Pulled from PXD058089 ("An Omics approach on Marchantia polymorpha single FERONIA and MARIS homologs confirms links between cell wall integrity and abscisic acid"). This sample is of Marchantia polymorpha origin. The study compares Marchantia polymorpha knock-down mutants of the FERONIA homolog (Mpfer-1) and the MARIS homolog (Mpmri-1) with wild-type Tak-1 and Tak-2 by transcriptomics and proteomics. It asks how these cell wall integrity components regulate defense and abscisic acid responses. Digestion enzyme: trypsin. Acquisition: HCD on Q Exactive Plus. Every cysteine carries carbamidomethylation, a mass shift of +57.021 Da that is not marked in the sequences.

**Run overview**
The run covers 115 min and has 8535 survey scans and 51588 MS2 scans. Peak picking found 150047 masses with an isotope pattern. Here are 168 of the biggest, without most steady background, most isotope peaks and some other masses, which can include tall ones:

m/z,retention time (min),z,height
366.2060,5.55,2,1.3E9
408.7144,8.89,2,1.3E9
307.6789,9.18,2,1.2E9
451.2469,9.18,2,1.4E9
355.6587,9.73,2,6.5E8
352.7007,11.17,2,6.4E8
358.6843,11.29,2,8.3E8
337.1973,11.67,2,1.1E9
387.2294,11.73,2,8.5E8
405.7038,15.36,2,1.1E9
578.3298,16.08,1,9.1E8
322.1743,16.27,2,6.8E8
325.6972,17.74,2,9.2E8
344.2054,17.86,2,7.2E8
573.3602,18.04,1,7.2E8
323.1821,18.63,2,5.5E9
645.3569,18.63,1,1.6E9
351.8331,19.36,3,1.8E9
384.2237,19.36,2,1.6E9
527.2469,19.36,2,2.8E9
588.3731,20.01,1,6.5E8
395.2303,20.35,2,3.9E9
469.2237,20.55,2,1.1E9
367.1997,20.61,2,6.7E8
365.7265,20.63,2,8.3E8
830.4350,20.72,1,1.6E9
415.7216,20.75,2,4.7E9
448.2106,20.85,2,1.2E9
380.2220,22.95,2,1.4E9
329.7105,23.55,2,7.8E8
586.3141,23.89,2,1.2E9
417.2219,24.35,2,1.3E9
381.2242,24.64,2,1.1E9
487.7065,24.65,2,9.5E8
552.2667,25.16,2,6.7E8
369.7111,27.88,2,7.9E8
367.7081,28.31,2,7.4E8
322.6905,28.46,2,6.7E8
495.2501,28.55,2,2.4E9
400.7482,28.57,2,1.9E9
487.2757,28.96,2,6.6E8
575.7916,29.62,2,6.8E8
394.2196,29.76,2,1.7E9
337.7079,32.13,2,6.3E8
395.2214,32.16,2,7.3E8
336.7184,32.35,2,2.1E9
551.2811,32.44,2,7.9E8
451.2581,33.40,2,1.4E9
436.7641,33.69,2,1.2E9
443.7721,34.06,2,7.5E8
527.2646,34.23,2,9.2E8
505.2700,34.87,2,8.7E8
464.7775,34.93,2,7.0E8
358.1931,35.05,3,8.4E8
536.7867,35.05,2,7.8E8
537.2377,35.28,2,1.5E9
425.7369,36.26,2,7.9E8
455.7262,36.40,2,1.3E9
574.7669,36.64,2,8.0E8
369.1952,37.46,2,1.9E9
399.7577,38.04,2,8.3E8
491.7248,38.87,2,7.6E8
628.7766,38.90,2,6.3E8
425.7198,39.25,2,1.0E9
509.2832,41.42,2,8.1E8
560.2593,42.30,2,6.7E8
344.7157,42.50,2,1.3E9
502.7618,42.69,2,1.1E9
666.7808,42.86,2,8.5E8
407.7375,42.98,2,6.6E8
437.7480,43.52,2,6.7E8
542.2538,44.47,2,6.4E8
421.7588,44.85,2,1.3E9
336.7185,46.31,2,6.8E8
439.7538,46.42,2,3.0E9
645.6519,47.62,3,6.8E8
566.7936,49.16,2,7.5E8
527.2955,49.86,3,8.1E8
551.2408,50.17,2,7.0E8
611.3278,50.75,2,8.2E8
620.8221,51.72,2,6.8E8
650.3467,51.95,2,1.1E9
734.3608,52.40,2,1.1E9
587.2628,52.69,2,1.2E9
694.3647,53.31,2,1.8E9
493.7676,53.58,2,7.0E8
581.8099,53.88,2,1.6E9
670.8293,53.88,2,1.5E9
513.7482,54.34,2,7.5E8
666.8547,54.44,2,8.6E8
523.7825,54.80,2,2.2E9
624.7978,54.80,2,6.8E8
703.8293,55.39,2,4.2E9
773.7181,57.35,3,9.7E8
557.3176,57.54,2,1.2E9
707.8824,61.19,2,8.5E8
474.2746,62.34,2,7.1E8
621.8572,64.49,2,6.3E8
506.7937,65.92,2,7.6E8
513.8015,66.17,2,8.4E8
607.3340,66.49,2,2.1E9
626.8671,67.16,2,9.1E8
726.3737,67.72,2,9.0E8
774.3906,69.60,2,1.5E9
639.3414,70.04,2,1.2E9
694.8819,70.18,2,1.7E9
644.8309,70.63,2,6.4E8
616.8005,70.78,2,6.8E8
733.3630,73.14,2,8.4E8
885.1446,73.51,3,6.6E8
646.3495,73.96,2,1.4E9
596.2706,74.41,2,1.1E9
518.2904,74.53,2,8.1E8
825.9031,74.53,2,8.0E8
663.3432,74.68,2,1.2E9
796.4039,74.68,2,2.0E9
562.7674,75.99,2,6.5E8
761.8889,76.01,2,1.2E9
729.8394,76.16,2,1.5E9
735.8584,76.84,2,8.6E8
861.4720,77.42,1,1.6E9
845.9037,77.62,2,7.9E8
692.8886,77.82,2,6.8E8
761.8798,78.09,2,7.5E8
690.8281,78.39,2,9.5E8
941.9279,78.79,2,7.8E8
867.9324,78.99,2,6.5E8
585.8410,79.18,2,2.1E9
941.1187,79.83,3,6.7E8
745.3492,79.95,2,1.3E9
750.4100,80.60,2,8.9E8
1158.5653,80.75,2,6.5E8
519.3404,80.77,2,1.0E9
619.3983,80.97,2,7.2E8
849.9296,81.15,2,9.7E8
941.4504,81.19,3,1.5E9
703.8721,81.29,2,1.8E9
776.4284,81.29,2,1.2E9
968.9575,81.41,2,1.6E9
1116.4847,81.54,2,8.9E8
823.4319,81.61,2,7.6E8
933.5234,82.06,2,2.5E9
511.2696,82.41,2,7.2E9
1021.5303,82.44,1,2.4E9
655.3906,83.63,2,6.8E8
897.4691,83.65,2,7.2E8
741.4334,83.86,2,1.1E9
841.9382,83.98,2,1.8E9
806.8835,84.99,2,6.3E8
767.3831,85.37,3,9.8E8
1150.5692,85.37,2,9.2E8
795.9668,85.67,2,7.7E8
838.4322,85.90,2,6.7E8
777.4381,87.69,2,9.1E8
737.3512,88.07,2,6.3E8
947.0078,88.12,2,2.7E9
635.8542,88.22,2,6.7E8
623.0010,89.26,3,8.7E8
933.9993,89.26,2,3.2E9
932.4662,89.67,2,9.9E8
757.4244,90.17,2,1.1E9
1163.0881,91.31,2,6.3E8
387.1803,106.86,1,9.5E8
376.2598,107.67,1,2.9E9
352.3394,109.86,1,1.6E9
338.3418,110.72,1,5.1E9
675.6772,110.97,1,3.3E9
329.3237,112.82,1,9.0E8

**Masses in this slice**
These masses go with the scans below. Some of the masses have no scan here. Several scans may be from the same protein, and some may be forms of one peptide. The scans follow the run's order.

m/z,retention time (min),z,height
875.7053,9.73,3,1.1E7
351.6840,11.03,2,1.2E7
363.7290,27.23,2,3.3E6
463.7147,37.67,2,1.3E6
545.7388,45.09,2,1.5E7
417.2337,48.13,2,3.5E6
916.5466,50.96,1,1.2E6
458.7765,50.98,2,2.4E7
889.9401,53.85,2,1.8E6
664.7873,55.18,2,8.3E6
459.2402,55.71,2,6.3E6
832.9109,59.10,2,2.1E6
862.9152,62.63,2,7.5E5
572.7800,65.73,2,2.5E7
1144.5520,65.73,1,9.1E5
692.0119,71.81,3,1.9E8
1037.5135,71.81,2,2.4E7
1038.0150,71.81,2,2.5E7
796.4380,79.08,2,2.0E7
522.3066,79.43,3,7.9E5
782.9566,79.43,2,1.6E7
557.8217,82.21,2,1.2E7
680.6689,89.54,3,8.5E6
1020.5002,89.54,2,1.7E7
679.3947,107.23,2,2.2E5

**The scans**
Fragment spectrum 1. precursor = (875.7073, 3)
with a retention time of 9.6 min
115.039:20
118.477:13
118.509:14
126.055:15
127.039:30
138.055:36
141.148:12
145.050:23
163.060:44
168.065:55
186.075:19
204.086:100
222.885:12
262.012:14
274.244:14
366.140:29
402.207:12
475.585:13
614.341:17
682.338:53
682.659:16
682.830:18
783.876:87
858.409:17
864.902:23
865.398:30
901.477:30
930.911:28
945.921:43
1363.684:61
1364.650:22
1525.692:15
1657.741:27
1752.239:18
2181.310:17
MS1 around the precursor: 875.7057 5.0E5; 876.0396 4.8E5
ID: no peptide assigned

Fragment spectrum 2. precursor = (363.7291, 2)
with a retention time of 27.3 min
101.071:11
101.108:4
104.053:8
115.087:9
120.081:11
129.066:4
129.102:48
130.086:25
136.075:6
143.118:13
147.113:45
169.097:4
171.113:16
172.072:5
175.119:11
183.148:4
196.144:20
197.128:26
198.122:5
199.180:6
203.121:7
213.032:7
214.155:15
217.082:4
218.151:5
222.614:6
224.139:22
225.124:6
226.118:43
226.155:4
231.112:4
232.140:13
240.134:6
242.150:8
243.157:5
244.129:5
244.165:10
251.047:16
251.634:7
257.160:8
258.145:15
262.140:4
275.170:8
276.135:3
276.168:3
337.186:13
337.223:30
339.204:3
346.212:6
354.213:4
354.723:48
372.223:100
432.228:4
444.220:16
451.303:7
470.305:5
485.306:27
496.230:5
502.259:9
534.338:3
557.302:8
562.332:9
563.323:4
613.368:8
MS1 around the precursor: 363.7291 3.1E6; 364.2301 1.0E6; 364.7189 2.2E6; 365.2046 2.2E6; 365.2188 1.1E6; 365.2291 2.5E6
ID: GALPLAGK
Match confidence: 0.20
Lower-ranked matches: AGIQLPK (0.10)
From: Uncharacterized protein (Mp_5g06460, A0AAF6BFK6), if the peptide is right
Identified fragments (top candidate): 101.071 -> a2, 101.108 -> imm(K), 129.066 -> b2, 129.102 -> y1-H2O, 130.086 -> y1-NH3, 147.113 -> y1, 214.155 -> a3, 224.139 -> b3-H2O, 242.150 -> b3, 243.157 -> y5 2+, 257.160 -> y3-H2O, 258.145 -> y3-NH3, 275.170 -> y3, 339.204 -> b4, 354.723 -> p-H2O 2+, 485.306 -> y5, 562.332 -> b7-H2O

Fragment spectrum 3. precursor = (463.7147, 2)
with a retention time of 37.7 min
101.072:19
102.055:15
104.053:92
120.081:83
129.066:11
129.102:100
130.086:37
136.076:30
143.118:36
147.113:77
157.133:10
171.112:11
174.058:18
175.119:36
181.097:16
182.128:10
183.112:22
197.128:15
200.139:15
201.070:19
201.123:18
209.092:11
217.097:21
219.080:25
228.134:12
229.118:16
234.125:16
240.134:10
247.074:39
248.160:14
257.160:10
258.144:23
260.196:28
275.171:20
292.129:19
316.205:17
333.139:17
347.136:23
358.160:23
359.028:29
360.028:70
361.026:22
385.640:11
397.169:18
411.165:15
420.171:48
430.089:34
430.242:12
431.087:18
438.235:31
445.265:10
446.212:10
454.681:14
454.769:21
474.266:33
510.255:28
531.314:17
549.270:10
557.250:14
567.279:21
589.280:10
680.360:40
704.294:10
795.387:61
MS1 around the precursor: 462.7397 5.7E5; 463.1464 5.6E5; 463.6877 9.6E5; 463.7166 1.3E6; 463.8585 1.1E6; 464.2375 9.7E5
ID: MDLEYQK
Match confidence: 0.90
From: GOLD domain-containing protein (Mp_6g20520, A0AAF6BU73)
Identified fragments: 101.072 -> imm(Q), 102.055 -> imm(E), 104.053 -> imm(M), 129.102 -> y1-H2O, 130.086 -> y1-NH3, 136.076 -> imm(Y), 147.113 -> y1, 219.080 -> a2, 247.074 -> b2, 257.160 -> y2-H2O, 258.144 -> y2-NH3, 275.171 -> y2, 358.160 -> int DLE, 438.235 -> y3, 549.270 -> y4-H2O, 567.279 -> y4, 680.360 -> y5, 795.387 -> y6

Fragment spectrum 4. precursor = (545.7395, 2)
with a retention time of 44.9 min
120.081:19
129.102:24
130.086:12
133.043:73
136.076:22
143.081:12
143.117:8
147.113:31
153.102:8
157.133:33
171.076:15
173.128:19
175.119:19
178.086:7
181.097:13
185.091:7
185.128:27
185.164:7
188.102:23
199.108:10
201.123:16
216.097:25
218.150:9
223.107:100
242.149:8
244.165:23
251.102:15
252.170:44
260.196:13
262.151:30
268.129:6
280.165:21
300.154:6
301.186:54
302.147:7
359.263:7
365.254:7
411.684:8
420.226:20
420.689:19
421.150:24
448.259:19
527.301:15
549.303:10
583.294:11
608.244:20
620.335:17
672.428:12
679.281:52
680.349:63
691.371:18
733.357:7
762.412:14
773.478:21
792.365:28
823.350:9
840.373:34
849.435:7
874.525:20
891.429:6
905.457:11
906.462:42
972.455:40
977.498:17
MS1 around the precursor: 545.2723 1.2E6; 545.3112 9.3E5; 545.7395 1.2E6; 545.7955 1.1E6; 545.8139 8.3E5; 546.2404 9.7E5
ID: SYCPYCIK
Match confidence: 0.99
From: Glutaredoxin domain-containing protein (Mp_5g00480, A0AAF6BDG7)
Identified fragments: 129.102 -> y1-H2O, 130.086 -> y1-NH3, 133.043 -> imm(C(cam)), 136.076 -> imm(Y), 147.113 -> y1, 223.107 -> a2, 251.102 -> b2, 260.196 -> y2, 420.226 -> y3, 420.689 -> y6 2+, 421.150 -> int YCP, 583.294 -> y4, 823.350 -> y6-NH3, 840.373 -> y6
Probable co-eluting peptide: NTTTAEIVIK, charge 2, m/z 545.31; its peaks: 216.097 -> b2, 359.263 -> y3, 672.428 -> y6, 773.478 -> y7, 874.525 -> y8

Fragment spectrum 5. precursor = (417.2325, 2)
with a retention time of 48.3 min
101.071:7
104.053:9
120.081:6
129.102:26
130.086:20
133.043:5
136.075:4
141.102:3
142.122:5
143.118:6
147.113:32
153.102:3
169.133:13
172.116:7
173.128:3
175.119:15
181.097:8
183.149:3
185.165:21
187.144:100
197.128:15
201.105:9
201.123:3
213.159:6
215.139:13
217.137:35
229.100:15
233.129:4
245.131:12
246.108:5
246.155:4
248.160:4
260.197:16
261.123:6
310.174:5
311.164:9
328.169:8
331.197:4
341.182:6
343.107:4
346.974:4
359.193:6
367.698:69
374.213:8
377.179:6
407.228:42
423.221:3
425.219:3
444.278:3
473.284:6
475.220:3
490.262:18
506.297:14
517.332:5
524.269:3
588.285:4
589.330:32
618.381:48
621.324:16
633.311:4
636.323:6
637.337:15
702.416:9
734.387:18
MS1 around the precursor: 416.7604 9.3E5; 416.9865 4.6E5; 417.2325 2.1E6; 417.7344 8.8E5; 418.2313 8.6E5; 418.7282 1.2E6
ID: VPMVPYK
Match confidence: 0.99
From: GOLD domain-containing protein (Mp_6g20520, A0AAF6BU73)
Identified fragments: 104.053 -> imm(M), 129.102 -> y1-H2O, 130.086 -> y1-NH3, 136.075 -> imm(Y), 147.113 -> y1, 169.133 -> a2, 197.128 -> b2, 310.174 -> y2, 328.169 -> b3, 367.698 -> y6 2+, 407.228 -> y3, 425.219 -> int PMVP, 506.297 -> y4, 588.285 -> int PMVPY, 637.337 -> y5, 734.387 -> y6

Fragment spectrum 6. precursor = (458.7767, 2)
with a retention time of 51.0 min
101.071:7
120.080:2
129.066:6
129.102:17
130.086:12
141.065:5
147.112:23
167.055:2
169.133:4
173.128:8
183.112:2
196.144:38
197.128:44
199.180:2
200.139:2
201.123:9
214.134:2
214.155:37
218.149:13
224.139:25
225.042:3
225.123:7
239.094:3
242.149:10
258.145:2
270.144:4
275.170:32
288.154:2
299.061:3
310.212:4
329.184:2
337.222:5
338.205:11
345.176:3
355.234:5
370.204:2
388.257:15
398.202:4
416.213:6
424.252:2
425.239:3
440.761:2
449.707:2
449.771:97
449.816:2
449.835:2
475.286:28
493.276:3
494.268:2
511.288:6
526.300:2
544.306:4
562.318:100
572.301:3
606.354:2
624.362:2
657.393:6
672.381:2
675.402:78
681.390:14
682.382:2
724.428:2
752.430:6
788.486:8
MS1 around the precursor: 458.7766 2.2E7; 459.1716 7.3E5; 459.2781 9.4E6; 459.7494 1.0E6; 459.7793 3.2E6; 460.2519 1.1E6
ID: QLLSSLGAK
Match confidence: 0.99
From: Glutaredoxin domain-containing protein (Mp_5g00480, A0AAF6BDG7)
Identified fragments: 101.071 -> a1, 129.066 -> int GA, 129.102 -> y1-H2O, 130.086 -> y1-NH3, 147.112 -> y1, 200.139 -> y2-H2O, 201.123 -> y2-NH3, 214.155 -> a2, 218.149 -> y2, 224.139 -> b2-H2O, 225.123 -> b2-NH3, 242.149 -> b2, 258.145 -> y3-NH3, 270.144 -> int LSS-H2O, 275.170 -> y3, 288.154 -> int LSS, 329.184 -> int SLGA, 337.222 -> b3-H2O, 338.205 -> y7 2+, 345.176 -> int SSLG, 355.234 -> b3, 388.257 -> y4, 424.252 -> b4-H2O, 425.239 -> b4-NH3, 449.771 -> p-H2O 2+, 475.286 -> y5, 511.288 -> b5-H2O, 544.306 -> y6-H2O, 562.318 -> y6, 657.393 -> y7-H2O, 675.402 -> y7, 681.390 -> b7-H2O, 682.382 -> b7-NH3, 752.430 -> b8-H2O, 788.486 -> y8

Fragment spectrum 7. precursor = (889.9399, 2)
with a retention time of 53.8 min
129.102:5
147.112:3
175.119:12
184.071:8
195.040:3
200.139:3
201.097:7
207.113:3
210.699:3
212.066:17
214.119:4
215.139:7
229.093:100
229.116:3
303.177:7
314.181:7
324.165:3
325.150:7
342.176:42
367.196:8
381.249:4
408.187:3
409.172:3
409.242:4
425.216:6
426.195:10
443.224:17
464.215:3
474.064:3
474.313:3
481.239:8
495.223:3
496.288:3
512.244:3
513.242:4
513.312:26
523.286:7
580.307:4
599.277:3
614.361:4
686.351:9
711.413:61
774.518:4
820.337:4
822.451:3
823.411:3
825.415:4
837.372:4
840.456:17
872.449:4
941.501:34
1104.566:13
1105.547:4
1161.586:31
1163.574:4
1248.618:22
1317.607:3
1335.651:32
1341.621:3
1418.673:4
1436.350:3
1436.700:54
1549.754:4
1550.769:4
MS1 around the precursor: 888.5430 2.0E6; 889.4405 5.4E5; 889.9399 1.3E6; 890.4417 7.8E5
ID: NNITSSGYTEPTPIQR with an M+1 precursor
Match confidence: 0.99
From: RNA helicase (AXG93_40s1050, A0A176WBM6)
Identified fragments: 175.119 -> y1, 201.097 -> a2, 212.066 -> b2-NH3, 215.139 -> int IT, 229.093 -> b2, 303.177 -> y2, 314.181 -> a3, 324.165 -> b3-H2O, 325.150 -> b3-NH3, 342.176 -> b3, 409.172 -> int SGYT, 409.242 -> int PTPI, 425.216 -> b4-H2O, 426.195 -> b4-NH3, 443.224 -> b4, 496.288 -> y4-NH3, 512.244 -> b5-H2O, 513.312 -> y4, 599.277 -> b6-H2O, 614.361 -> y5, 711.413 -> y6, 822.451 -> y7-H2O, 823.411 -> y15-H2O 2+, 837.372 -> b8, 840.456 -> y7, 941.501 -> y8, 1104.566 -> y9, 1161.586 -> y10, 1248.618 -> y11, 1335.651 -> y12, 1436.700 -> y13

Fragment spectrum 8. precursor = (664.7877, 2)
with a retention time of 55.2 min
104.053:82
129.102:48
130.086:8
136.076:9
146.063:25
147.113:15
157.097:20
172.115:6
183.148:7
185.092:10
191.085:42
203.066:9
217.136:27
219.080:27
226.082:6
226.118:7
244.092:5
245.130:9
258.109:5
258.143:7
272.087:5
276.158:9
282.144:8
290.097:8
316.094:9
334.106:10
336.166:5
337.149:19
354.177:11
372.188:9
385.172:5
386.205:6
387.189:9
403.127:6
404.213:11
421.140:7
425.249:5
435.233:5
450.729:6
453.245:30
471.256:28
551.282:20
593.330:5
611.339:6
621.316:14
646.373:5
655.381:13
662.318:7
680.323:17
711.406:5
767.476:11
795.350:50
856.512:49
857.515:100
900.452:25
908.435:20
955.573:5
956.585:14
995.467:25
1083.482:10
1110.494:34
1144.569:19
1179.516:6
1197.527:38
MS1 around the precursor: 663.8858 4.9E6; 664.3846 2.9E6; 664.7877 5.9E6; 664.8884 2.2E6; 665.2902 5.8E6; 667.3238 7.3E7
ID: MSDSLDEFQEK
Match confidence: 0.99
From: Stress-response A/B barrel domain-containing protein (Mp_5g08060, A0AAF6BG40)
Identified fragments: 104.053 -> imm(M), 129.102 -> y1-H2O, 130.086 -> y1-NH3, 147.113 -> y1, 191.085 -> a2, 203.066 -> int SD, 219.080 -> b2, 258.109 -> int QE, 258.143 -> y2-H2O, 272.087 -> int SDS-H2O, 276.158 -> y2, 290.097 -> int SDS, 316.094 -> b3-H2O, 334.106 -> b3, 386.205 -> y3-H2O, 387.189 -> y3-NH3, 403.127 -> b4-H2O, 404.213 -> y3, 421.140 -> b4, 551.282 -> y4, 662.318 -> y5-H2O, 680.323 -> y5, 795.350 -> y6, 908.435 -> y7, 995.467 -> y8, 1110.494 -> y9, 1179.516 -> y10-H2O, 1197.527 -> y10
Probable co-eluting peptide: ENKVPIAESLVK, charge 2, m/z 663.88; its peaks: 244.092 -> b2, 372.188 -> b3, 471.256 -> b4, 646.373 -> y6, 856.512 -> y8

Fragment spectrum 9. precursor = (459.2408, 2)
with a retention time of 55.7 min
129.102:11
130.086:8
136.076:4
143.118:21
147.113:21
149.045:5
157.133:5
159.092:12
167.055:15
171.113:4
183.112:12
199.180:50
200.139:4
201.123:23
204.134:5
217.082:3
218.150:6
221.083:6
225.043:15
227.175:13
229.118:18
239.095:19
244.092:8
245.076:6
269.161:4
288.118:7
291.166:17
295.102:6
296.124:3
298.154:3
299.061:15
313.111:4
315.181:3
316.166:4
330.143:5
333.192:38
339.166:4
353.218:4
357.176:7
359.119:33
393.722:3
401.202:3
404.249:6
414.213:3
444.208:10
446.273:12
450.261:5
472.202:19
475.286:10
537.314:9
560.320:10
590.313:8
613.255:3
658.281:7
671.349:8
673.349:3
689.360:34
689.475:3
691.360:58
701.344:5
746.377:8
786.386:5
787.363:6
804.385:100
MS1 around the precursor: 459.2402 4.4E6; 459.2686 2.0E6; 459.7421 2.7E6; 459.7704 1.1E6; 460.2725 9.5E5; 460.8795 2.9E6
ID: IDENLWK
Match confidence: 0.99
From: GOLD domain-containing protein (Mp_6g20520, A0AAF6BU73)
Identified fragments: 129.102 -> y1-H2O, 130.086 -> y1-NH3, 147.113 -> y1, 159.092 -> imm(W), 201.123 -> a2, 217.082 -> int DE-CO, 229.118 -> b2, 244.092 -> int EN, 245.076 -> int DE, 315.181 -> y2-H2O, 316.166 -> y2-NH3, 333.192 -> y2, 339.166 -> int ENL-H2O, 357.176 -> int ENL, 359.119 -> int DEN, 414.213 -> int NLW, 444.208 -> a4, 446.273 -> y3, 472.202 -> b4, 560.320 -> y4, 671.349 -> y5-H2O, 689.360 -> y5, 786.386 -> y6-H2O, 787.363 -> y6-NH3, 804.385 -> y6
Probable co-eluting peptide: LLTDALSGK, charge 2, m/z 459.27; its peaks: 204.134 -> y2, 227.175 -> b2, 291.166 -> y3, 404.249 -> y4, 475.286 -> y5, 590.313 -> y6, 691.360 -> y7

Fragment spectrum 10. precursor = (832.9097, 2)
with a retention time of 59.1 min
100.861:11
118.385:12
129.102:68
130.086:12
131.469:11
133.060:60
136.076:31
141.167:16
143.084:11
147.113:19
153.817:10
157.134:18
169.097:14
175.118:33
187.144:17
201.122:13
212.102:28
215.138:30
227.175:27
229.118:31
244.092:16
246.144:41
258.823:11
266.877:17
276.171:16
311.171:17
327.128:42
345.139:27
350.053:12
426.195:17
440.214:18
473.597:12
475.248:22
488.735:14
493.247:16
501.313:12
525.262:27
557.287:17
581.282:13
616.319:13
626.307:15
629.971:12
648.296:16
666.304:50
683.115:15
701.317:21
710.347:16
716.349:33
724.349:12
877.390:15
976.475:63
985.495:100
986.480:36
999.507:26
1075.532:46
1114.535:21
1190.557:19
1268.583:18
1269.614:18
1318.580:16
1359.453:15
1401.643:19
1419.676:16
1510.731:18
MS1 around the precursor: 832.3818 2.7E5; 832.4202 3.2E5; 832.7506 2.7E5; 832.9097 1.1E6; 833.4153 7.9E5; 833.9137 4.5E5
ID: FKDSTSPNVVDQTLN
Match confidence: 0.99
From: Stress-response A/B barrel domain-containing protein (Mp_5g08060, A0AAF6BG40)
Identified fragments: 133.060 -> y1, 229.118 -> y2-NH3, 246.144 -> y2, 276.171 -> b2, 311.171 -> int PNV, 327.128 -> int DQT-H2O, 345.139 -> int DQT, 475.248 -> y4, 488.735 -> b9 2+, 525.262 -> int PNVVD, 648.296 -> b6-H2O, 666.304 -> b6, 710.347 -> b13 2+, 877.390 -> b8, 976.475 -> b9, 999.507 -> y9, 1075.532 -> b10, 1190.557 -> b11, 1401.643 -> b13-H2O, 1419.676 -> b13

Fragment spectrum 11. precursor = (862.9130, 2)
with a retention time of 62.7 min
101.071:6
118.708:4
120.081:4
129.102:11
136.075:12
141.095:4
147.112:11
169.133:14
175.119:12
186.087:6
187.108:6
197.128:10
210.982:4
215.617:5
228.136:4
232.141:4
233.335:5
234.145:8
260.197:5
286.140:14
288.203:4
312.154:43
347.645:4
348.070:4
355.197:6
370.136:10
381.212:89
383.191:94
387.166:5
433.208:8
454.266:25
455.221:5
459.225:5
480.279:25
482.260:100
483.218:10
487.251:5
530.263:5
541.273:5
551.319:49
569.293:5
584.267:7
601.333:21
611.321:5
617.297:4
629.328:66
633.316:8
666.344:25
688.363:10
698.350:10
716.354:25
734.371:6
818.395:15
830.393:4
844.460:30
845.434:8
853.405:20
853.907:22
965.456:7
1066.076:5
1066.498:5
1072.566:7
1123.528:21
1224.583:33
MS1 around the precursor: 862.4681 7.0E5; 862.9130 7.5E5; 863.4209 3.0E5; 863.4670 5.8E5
ID: no peptide assigned

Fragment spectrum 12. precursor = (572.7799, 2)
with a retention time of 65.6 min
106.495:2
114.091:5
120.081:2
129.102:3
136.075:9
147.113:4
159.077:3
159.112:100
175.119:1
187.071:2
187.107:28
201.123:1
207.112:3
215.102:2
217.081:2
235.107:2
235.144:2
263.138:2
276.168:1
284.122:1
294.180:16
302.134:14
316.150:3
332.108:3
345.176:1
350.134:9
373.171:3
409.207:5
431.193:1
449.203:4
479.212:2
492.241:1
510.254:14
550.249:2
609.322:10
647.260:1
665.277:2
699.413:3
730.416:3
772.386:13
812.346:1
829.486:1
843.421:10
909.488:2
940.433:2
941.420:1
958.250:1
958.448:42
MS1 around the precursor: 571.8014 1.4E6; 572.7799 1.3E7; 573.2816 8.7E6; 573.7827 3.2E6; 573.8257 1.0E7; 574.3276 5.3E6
ID: SVDAYVTDFK
Match confidence: 0.99
From: GOLD domain-containing protein (Mp_6g20520, A0AAF6BU73)
Identified fragments: 120.081 -> imm(F), 129.102 -> y1-H2O, 136.075 -> imm(Y), 147.113 -> y1, 159.077 -> int DA-CO, 159.112 -> a2, 187.071 -> int DA, 187.107 -> b2, 201.123 -> int VT, 207.112 -> int AY-CO, 215.102 -> int VD, 217.081 -> int TD, 235.107 -> int AY, 235.144 -> int YV-CO, 263.138 -> int YV, 276.168 -> y2-H2O, 284.122 -> b3-H2O, 294.180 -> y2, 302.134 -> b3, 316.150 -> int VTD, 345.176 -> a4, 350.134 -> int DAY, 373.171 -> b4, 409.207 -> y3, 449.203 -> int VDAY, 479.212 -> int YVTD, 492.241 -> y4-H2O, 510.254 -> y4, 609.322 -> y5, 772.386 -> y6, 843.421 -> y7, 940.433 -> y8-H2O, 941.420 -> y8-NH3, 958.448 -> y8

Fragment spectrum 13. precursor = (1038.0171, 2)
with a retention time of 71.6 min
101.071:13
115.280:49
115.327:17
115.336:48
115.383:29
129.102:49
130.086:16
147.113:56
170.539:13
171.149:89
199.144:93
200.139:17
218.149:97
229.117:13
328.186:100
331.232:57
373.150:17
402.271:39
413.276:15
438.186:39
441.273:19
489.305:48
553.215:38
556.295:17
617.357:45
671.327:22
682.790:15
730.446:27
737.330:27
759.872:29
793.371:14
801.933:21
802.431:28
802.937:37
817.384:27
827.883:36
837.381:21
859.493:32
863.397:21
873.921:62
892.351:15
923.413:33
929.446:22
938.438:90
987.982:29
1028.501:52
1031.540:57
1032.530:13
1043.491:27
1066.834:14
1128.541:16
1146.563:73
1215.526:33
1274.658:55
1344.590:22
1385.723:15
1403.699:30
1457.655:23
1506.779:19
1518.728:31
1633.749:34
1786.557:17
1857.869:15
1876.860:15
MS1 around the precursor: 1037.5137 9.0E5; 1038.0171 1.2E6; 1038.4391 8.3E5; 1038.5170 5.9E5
ID: VVELDDEKDGDEIQSALAK with an M+1 precursor
Match confidence: 0.99
From: Glutaredoxin domain-containing protein (Mp_5g00480, A0AAF6BDG7)
Identified fragments: 101.071 -> imm(Q), 129.102 -> y1-H2O, 130.086 -> y1-NH3, 147.113 -> y1, 171.149 -> a2, 199.144 -> b2, 200.139 -> y2-H2O, 218.149 -> y2, 229.117 -> int VE, 328.186 -> b3, 331.232 -> y3, 402.271 -> y4, 413.276 -> a4, 441.273 -> b4, 489.305 -> y5, 556.295 -> b5, 617.357 -> y6, 671.327 -> b6, 730.446 -> y7, 759.872 -> y14 2+, 793.371 -> b14 2+, 817.384 -> y15 2+, 827.883 -> b15-H2O 2+, 859.493 -> y8, 863.397 -> b16-H2O 2+, 873.921 -> y16 2+, 929.446 -> y17-H2O 2+, 938.438 -> y17 2+, 987.982 -> y18 2+, 1028.501 -> p-H2O 2+, 1031.540 -> y10, 1043.491 -> b9, 1128.541 -> y11-H2O, 1146.563 -> y11, 1215.526 -> b11, 1274.658 -> y12, 1344.590 -> b12, 1403.699 -> y13, 1457.655 -> b13, 1518.728 -> y14, 1633.749 -> y15, 1857.869 -> y17-H2O

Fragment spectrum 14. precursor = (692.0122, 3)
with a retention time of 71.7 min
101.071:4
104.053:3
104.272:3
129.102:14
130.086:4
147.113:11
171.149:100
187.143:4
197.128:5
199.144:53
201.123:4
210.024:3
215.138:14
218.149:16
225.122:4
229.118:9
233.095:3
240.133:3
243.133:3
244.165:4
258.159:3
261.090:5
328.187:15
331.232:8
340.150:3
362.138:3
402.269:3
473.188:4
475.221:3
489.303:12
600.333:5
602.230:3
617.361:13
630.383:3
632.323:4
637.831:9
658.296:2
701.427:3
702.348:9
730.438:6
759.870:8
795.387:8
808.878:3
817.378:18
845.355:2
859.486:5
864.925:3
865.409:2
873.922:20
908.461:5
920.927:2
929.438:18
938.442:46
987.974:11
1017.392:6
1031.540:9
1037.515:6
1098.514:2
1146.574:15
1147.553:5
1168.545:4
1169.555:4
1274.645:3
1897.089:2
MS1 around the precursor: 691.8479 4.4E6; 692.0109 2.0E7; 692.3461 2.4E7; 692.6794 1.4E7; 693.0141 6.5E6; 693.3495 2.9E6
ID: VVELDDEKDGDEIQSALAK
Match confidence: 0.99
From: Glutaredoxin domain-containing protein (Mp_5g00480, A0AAF6BDG7)
Identified fragments: 101.071 -> imm(Q), 129.102 -> y1-H2O, 130.086 -> y1-NH3, 147.113 -> y1, 171.149 -> a2, 199.144 -> b2, 201.123 -> y2-NH3, 215.138 -> int EL-CO, 218.149 -> y2, 225.122 -> int EL-H2O, 229.118 -> int VE, 243.133 -> int EL, 328.187 -> b3, 331.232 -> y3, 402.269 -> y4, 473.188 -> int ELDD, 489.303 -> y5, 600.333 -> y6-NH3, 617.361 -> y6, 637.831 -> y12 2+, 702.348 -> y13 2+, 730.438 -> y7, 759.870 -> y14 2+, 817.378 -> y15 2+, 859.486 -> y8, 864.925 -> y16-H2O 2+, 865.409 -> y16-NH3 2+, 873.922 -> y16 2+, 929.438 -> y17-H2O 2+, 938.442 -> y17 2+, 987.974 -> y18 2+, 1031.540 -> y10, 1037.515 -> p 2+, 1146.574 -> y11, 1274.645 -> y12

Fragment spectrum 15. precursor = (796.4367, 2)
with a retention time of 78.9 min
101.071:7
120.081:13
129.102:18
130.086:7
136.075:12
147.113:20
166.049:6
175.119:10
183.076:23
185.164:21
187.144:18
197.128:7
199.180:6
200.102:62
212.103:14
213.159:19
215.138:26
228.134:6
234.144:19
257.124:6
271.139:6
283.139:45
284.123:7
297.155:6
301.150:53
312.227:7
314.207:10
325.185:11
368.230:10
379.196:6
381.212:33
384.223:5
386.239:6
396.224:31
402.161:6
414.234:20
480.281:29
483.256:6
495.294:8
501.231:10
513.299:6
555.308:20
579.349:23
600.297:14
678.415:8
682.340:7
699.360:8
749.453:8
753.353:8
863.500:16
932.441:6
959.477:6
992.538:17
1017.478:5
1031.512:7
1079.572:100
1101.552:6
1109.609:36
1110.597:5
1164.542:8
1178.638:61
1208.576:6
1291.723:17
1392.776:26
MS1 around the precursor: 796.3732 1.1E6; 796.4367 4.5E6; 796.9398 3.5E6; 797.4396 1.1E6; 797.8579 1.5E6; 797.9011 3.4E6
ID: AQTLVSENAVVVFSK
Match confidence: 0.99
From: Glutaredoxin domain-containing protein (Mp_5g00480, A0AAF6BDG7)
Identified fragments: 101.071 -> imm(Q), 120.081 -> imm(F), 129.102 -> y1-H2O, 130.086 -> y1-NH3, 147.113 -> y1, 183.076 -> b2-NH3, 185.164 -> int LV-CO, 187.144 -> int TL-CO, 197.128 -> int TL-H2O, 200.102 -> b2, 213.159 -> int LV, 215.138 -> int TL, 234.144 -> y2, 283.139 -> b3-H2O, 284.123 -> b3-NH3, 301.150 -> b3, 314.207 -> int TLV, 381.212 -> y3, 384.223 -> int NAVV, 386.239 -> a4, 396.224 -> b4-H2O, 402.161 -> int SENA, 414.234 -> b4, 480.281 -> y4, 495.294 -> b5-H2O, 513.299 -> b5, 579.349 -> y5, 678.415 -> y6, 749.453 -> y7, 863.500 -> y8, 992.538 -> y9, 1079.572 -> y10, 1178.638 -> y11, 1291.723 -> y12, 1392.776 -> y13

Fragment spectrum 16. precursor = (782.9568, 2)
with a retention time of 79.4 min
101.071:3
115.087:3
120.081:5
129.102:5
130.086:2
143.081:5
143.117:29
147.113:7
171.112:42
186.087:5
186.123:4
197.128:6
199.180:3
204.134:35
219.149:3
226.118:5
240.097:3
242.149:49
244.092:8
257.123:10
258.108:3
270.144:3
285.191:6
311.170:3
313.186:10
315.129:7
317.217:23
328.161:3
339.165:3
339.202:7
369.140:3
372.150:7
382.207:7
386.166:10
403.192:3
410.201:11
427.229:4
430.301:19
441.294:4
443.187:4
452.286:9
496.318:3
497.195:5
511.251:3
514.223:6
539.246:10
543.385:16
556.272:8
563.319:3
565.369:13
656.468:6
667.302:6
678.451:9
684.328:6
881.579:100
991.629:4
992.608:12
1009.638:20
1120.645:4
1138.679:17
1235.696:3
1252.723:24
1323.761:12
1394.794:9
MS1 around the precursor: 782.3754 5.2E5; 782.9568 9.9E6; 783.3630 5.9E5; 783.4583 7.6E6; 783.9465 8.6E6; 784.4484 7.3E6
ID: AVAANEQPQILLLGK
Match confidence: 0.99
From: Electron transfer flavoprotein subunit beta, mitochondrial (AXG93_3233s1130, A0A176WBQ7)
Identified fragments: 101.071 -> imm(Q), 115.087 -> int AA-CO, 129.102 -> y1-H2O, 130.086 -> y1-NH3, 143.081 -> int AA, 143.117 -> a2, 147.113 -> y1, 171.112 -> b2, 186.087 -> int AN, 186.123 -> y2-H2O, 204.134 -> y2, 226.118 -> int QP, 240.097 -> int EQ-H2O, 242.149 -> b3, 244.092 -> int NE, 257.123 -> int AAN, 258.108 -> int EQ, 285.191 -> a4, 313.186 -> b4, 315.129 -> int ANE, 317.217 -> y3, 339.202 -> int PQI, 372.150 -> int NEQ, 386.166 -> int AANE, 410.201 -> b5-NH3, 427.229 -> b5, 430.301 -> y4, 441.294 -> y8 2+, 443.187 -> int ANEQ, 452.286 -> int PQIL, 539.246 -> b6-NH3, 543.385 -> y5, 556.272 -> b6, 565.369 -> int PQILL, 656.468 -> y6, 667.302 -> b7-NH3, 678.451 -> int PQILLL, 684.328 -> b7, 881.579 -> y8, 992.608 -> y9-NH3, 1009.638 -> y9, 1138.679 -> y10, 1235.696 -> y11-NH3, 1252.723 -> y11, 1323.761 -> y12, 1394.794 -> y13

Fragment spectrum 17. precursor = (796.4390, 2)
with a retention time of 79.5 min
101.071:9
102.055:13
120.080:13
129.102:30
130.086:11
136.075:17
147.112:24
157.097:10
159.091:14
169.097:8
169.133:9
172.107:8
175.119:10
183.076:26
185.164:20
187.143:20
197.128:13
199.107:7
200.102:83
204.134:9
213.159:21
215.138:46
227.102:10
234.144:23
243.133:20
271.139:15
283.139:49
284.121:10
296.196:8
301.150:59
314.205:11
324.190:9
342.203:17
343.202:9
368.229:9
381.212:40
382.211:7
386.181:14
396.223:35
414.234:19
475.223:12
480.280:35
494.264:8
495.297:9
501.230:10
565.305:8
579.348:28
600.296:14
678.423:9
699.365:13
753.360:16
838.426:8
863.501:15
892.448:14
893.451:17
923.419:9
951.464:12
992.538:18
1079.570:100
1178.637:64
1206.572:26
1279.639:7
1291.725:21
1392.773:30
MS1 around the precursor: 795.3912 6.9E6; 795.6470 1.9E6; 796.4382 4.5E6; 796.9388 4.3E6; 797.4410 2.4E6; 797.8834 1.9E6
The same precursor as scan 15. The peaks in common include that scan's y5, y6, y8, y9, y10, y11, y12 and y13.
ID: AQTLVSENAVVVFSK
Match confidence: 0.99
From: Glutaredoxin domain-containing protein (Mp_5g00480, A0AAF6BDG7)
Identified fragments: 101.071 -> imm(Q), 102.055 -> imm(E), 120.080 -> imm(F), 129.102 -> y1-H2O, 130.086 -> y1-NH3, 147.112 -> y1, 172.107 -> a2, 183.076 -> b2-NH3, 185.164 -> int LV-CO, 187.143 -> int TL-CO, 197.128 -> int TL-H2O, 200.102 -> b2, 213.159 -> int LV, 215.138 -> int TL, 234.144 -> y2, 283.139 -> b3-H2O, 284.121 -> b3-NH3, 296.196 -> int TLV-H2O, 301.150 -> b3, 314.205 -> int TLV, 381.212 -> y3, 396.223 -> b4-H2O, 414.234 -> b4, 480.280 -> y4, 579.348 -> y5, 678.423 -> y6, 863.501 -> y8, 992.538 -> y9, 1079.570 -> y10, 1178.637 -> y11, 1291.725 -> y12, 1392.773 -> y13

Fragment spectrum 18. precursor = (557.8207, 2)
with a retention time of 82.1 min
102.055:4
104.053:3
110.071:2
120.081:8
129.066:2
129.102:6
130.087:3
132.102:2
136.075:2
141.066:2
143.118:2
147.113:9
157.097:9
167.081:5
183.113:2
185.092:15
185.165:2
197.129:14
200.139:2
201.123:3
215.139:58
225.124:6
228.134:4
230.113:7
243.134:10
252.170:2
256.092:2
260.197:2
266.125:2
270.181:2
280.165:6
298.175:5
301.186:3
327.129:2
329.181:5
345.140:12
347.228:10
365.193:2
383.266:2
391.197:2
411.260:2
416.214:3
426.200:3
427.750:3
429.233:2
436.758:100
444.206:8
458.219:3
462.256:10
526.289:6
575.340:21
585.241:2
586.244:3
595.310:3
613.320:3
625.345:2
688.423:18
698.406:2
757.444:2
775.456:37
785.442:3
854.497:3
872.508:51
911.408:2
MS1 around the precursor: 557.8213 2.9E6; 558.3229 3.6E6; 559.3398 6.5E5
ID: ELPSIIDSLK
Match confidence: 0.99
From: GOLD domain-containing protein (Mp_6g20520, A0AAF6BU73)
Identified fragments: 102.055 -> a1, 129.102 -> y1-H2O, 130.087 -> y1-NH3, 147.113 -> y1, 157.097 -> int PS-CO, 167.081 -> int PS-H2O, 183.113 -> int SI-H2O, 185.092 -> int PS, 201.123 -> int SI, 215.139 -> a2, 225.124 -> b2-H2O, 243.134 -> b2, 260.197 -> y2, 280.165 -> int LPS-H2O, 298.175 -> int LPS, 347.228 -> y3, 411.260 -> int LPSI, 427.750 -> y8-H2O 2+, 429.233 -> int SIID, 436.758 -> y8 2+, 462.256 -> y4, 526.289 -> int PSIID, 575.340 -> y5, 613.320 -> int PSIIDS, 688.423 -> y6, 757.444 -> y7-H2O, 775.456 -> y7, 854.497 -> y8-H2O, 872.508 -> y8

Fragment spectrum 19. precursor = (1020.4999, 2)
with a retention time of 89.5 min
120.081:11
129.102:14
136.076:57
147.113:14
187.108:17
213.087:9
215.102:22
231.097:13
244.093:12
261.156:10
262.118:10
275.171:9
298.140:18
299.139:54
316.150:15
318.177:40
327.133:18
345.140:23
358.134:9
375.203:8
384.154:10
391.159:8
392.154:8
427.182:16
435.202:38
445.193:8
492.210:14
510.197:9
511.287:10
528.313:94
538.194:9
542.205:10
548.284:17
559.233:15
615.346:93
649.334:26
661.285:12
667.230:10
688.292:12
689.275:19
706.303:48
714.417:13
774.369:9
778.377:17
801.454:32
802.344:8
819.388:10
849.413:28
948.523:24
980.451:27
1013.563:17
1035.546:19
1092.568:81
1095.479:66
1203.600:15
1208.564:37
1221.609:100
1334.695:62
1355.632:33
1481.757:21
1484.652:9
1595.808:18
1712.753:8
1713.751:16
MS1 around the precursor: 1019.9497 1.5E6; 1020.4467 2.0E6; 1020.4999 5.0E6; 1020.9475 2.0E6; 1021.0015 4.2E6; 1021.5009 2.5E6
ID: DVTENFIEGSFSVSPIGNK
Match confidence: 0.99
From: Stress-response A/B barrel domain-containing protein (Mp_5g08060, A0AAF6BG40)
Identified fragments: 120.081 -> imm(F), 129.102 -> y1-H2O, 147.113 -> y1, 187.108 -> a2, 213.087 -> int TE-H2O, 215.102 -> b2, 231.097 -> int TE, 244.093 -> int EN, 261.156 -> y2, 262.118 -> int NF, 298.140 -> b3-H2O, 316.150 -> b3, 318.177 -> y3, 345.140 -> int TEN, 375.203 -> int NFI, 391.159 -> int ENF, 427.182 -> b4-H2O, 445.193 -> b4, 492.210 -> int TENF, 511.287 -> y5-NH3, 528.313 -> y5, 542.205 -> b5-NH3, 559.233 -> b5, 615.346 -> y6, 688.292 -> b6-H2O, 689.275 -> b6-NH3, 706.303 -> b6, 714.417 -> y7, 801.454 -> y8, 819.388 -> b7, 948.523 -> y9, 1035.546 -> y10, 1092.568 -> y11, 1203.600 -> y12-H2O, 1221.609 -> y12, 1334.695 -> y13, 1481.757 -> y14, 1595.808 -> y15
Probable co-eluting peptide: YYGGNEFIDMAETLCQK, charge 2, m/z 1019.95; its peaks: 275.171 -> y2, 327.133 -> b2, 384.154 -> b3, 435.202 -> y3, 548.284 -> y4, 649.334 -> y5, 778.377 -> y6, 849.413 -> y7, 980.451 -> y8, 1095.479 -> y9, 1208.564 -> y10, 1355.632 -> y11, 1712.753 -> y15

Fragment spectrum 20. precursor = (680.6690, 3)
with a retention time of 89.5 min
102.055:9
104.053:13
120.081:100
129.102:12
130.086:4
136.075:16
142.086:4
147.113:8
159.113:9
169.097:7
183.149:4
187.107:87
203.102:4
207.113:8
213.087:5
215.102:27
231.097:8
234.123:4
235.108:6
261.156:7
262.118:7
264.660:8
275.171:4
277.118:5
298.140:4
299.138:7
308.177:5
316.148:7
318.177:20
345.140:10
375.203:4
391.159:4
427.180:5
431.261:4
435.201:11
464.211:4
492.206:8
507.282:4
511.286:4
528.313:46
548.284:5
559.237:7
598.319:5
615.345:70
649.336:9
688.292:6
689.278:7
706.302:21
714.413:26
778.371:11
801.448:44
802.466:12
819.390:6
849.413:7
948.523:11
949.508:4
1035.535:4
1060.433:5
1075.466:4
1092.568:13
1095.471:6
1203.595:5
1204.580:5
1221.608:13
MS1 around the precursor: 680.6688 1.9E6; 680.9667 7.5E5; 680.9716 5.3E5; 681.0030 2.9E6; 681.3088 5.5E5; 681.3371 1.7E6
The same neutral mass as scan 19, at another charge and at about the same time. Recurring here: that scan's y3, y5, y6, y7, y8, y9, y11 and y12.
ID: DVTENFIEGSFSVSPIGNK
Match confidence: 0.99
From: Stress-response A/B barrel domain-containing protein (Mp_5g08060, A0AAF6BG40)
Identified fragments: 102.055 -> imm(E), 120.081 -> imm(F), 129.102 -> y1-H2O, 130.086 -> y1-NH3, 147.113 -> y1, 187.107 -> a2, 203.102 -> int TE-CO, 207.113 -> int SF-CO, 213.087 -> int TE-H2O, 215.102 -> b2, 231.097 -> int TE, 234.123 -> int NF-CO, 235.108 -> int SF, 261.156 -> y2, 262.118 -> int NF, 264.660 -> y5 2+, 298.140 -> b3-H2O, 308.177 -> y6 2+, 316.148 -> b3, 318.177 -> y3, 345.140 -> int TEN, 375.203 -> int NFI, 391.159 -> int ENF, 427.180 -> b4-H2O, 431.261 -> y4, 492.206 -> int TENF, 511.286 -> y5-NH3, 528.313 -> y5, 559.237 -> b5, 598.319 -> y6-NH3, 615.345 -> y6, 688.292 -> b6-H2O, 689.278 -> b6-NH3, 706.302 -> b6, 714.413 -> y7, 801.448 -> y8, 819.390 -> b7, 948.523 -> y9, 1075.466 -> b10-NH3, 1092.568 -> y11, 1203.595 -> y12-H2O, 1204.580 -> y12-NH3, 1221.608 -> y12

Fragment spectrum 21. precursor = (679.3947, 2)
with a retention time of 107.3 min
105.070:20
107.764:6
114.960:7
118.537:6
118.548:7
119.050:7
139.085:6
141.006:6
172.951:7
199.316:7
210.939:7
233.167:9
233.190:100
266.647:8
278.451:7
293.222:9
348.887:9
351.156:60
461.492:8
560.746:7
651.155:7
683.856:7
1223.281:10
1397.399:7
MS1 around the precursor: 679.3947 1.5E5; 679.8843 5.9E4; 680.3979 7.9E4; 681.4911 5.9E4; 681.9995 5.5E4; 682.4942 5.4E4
ID: no confident match

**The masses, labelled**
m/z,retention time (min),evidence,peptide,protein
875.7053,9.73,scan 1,unlabelled,-
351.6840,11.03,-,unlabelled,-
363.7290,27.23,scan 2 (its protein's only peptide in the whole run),GALPLAGK (only a guess),"Uncharacterized protein (A0AAF6BFK6), if the peptide is right (rests on one peptide)"
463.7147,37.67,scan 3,MDLEYQK,GOLD domain-containing protein (A0AAF6BU73)
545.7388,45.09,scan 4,SYCPYCIK,Glutaredoxin domain-containing protein (A0AAF6BDG7)
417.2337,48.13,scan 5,VPMVPYK,GOLD domain-containing protein (A0AAF6BU73)
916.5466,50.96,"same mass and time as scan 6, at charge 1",QLLSSLGAK,Glutaredoxin domain-containing protein (A0AAF6BDG7)
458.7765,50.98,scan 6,QLLSSLGAK,Glutaredoxin domain-containing protein (A0AAF6BDG7)
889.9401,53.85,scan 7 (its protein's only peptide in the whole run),NNITSSGYTEPTPIQR with an M+1 precursor,RNA helicase (A0A176WBM6) (rests on one peptide)
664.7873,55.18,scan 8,MSDSLDEFQEK,Stress-response A/B barrel domain-containing protein (A0AAF6BG40)
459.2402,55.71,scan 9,IDENLWK,GOLD domain-containing protein (A0AAF6BU73)
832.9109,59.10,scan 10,FKDSTSPNVVDQTLN,Stress-response A/B barrel domain-containing protein (A0AAF6BG40)
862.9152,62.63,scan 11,unlabelled,-
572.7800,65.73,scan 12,SVDAYVTDFK,GOLD domain-containing protein (A0AAF6BU73)
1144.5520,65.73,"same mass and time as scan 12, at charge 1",SVDAYVTDFK,GOLD domain-containing protein (A0AAF6BU73)
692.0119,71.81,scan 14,VVELDDEKDGDEIQSALAK,Glutaredoxin domain-containing protein (A0AAF6BDG7)
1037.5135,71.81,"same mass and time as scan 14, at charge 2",VVELDDEKDGDEIQSALAK,Glutaredoxin domain-containing protein (A0AAF6BDG7)
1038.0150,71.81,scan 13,VVELDDEKDGDEIQSALAK with an M+1 precursor,Glutaredoxin domain-containing protein (A0AAF6BDG7)
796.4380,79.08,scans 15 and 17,AQTLVSENAVVVFSK,Glutaredoxin domain-containing protein (A0AAF6BDG7)
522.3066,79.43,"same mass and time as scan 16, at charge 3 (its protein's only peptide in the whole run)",AVAANEQPQILLLGK,"Electron transfer flavoprotein subunit beta, mitochondrial (A0A176WBQ7) (rests on one peptide)"
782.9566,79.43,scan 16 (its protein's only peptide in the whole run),AVAANEQPQILLLGK,"Electron transfer flavoprotein subunit beta, mitochondrial (A0A176WBQ7) (rests on one peptide)"
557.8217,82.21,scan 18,ELPSIIDSLK,GOLD domain-containing protein (A0AAF6BU73)
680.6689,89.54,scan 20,DVTENFIEGSFSVSPIGNK,Stress-response A/B barrel domain-containing protein (A0AAF6BG40)
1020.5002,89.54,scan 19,DVTENFIEGSFSVSPIGNK,Stress-response A/B barrel domain-containing protein (A0AAF6BG40)
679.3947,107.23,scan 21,unlabelled,-

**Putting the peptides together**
- Scans 3, 5, 9, 12 and 18: 5 peptides of GOLD domain-containing protein (Mp_6g20520, A0AAF6BU73). These scans cover residues 30-39, 45-51, 70-76, 282-291 and 373-379 of its 441 residues.
- Scans 4, 6, 13, 14, 15 and 17: 4 peptides of Glutaredoxin domain-containing protein (Mp_5g00480, A0AAF6BDG7). These scans cover residues 6-28, 31-39 and 42-60 of its 102 residues.
- Scans 8, 10, 19 and 20: 3 peptides of Stress-response A/B barrel domain-containing protein (Mp_5g08060, A0AAF6BG40). These scans cover residues 31-41, 149-163 and 225-243 of its 245 residues.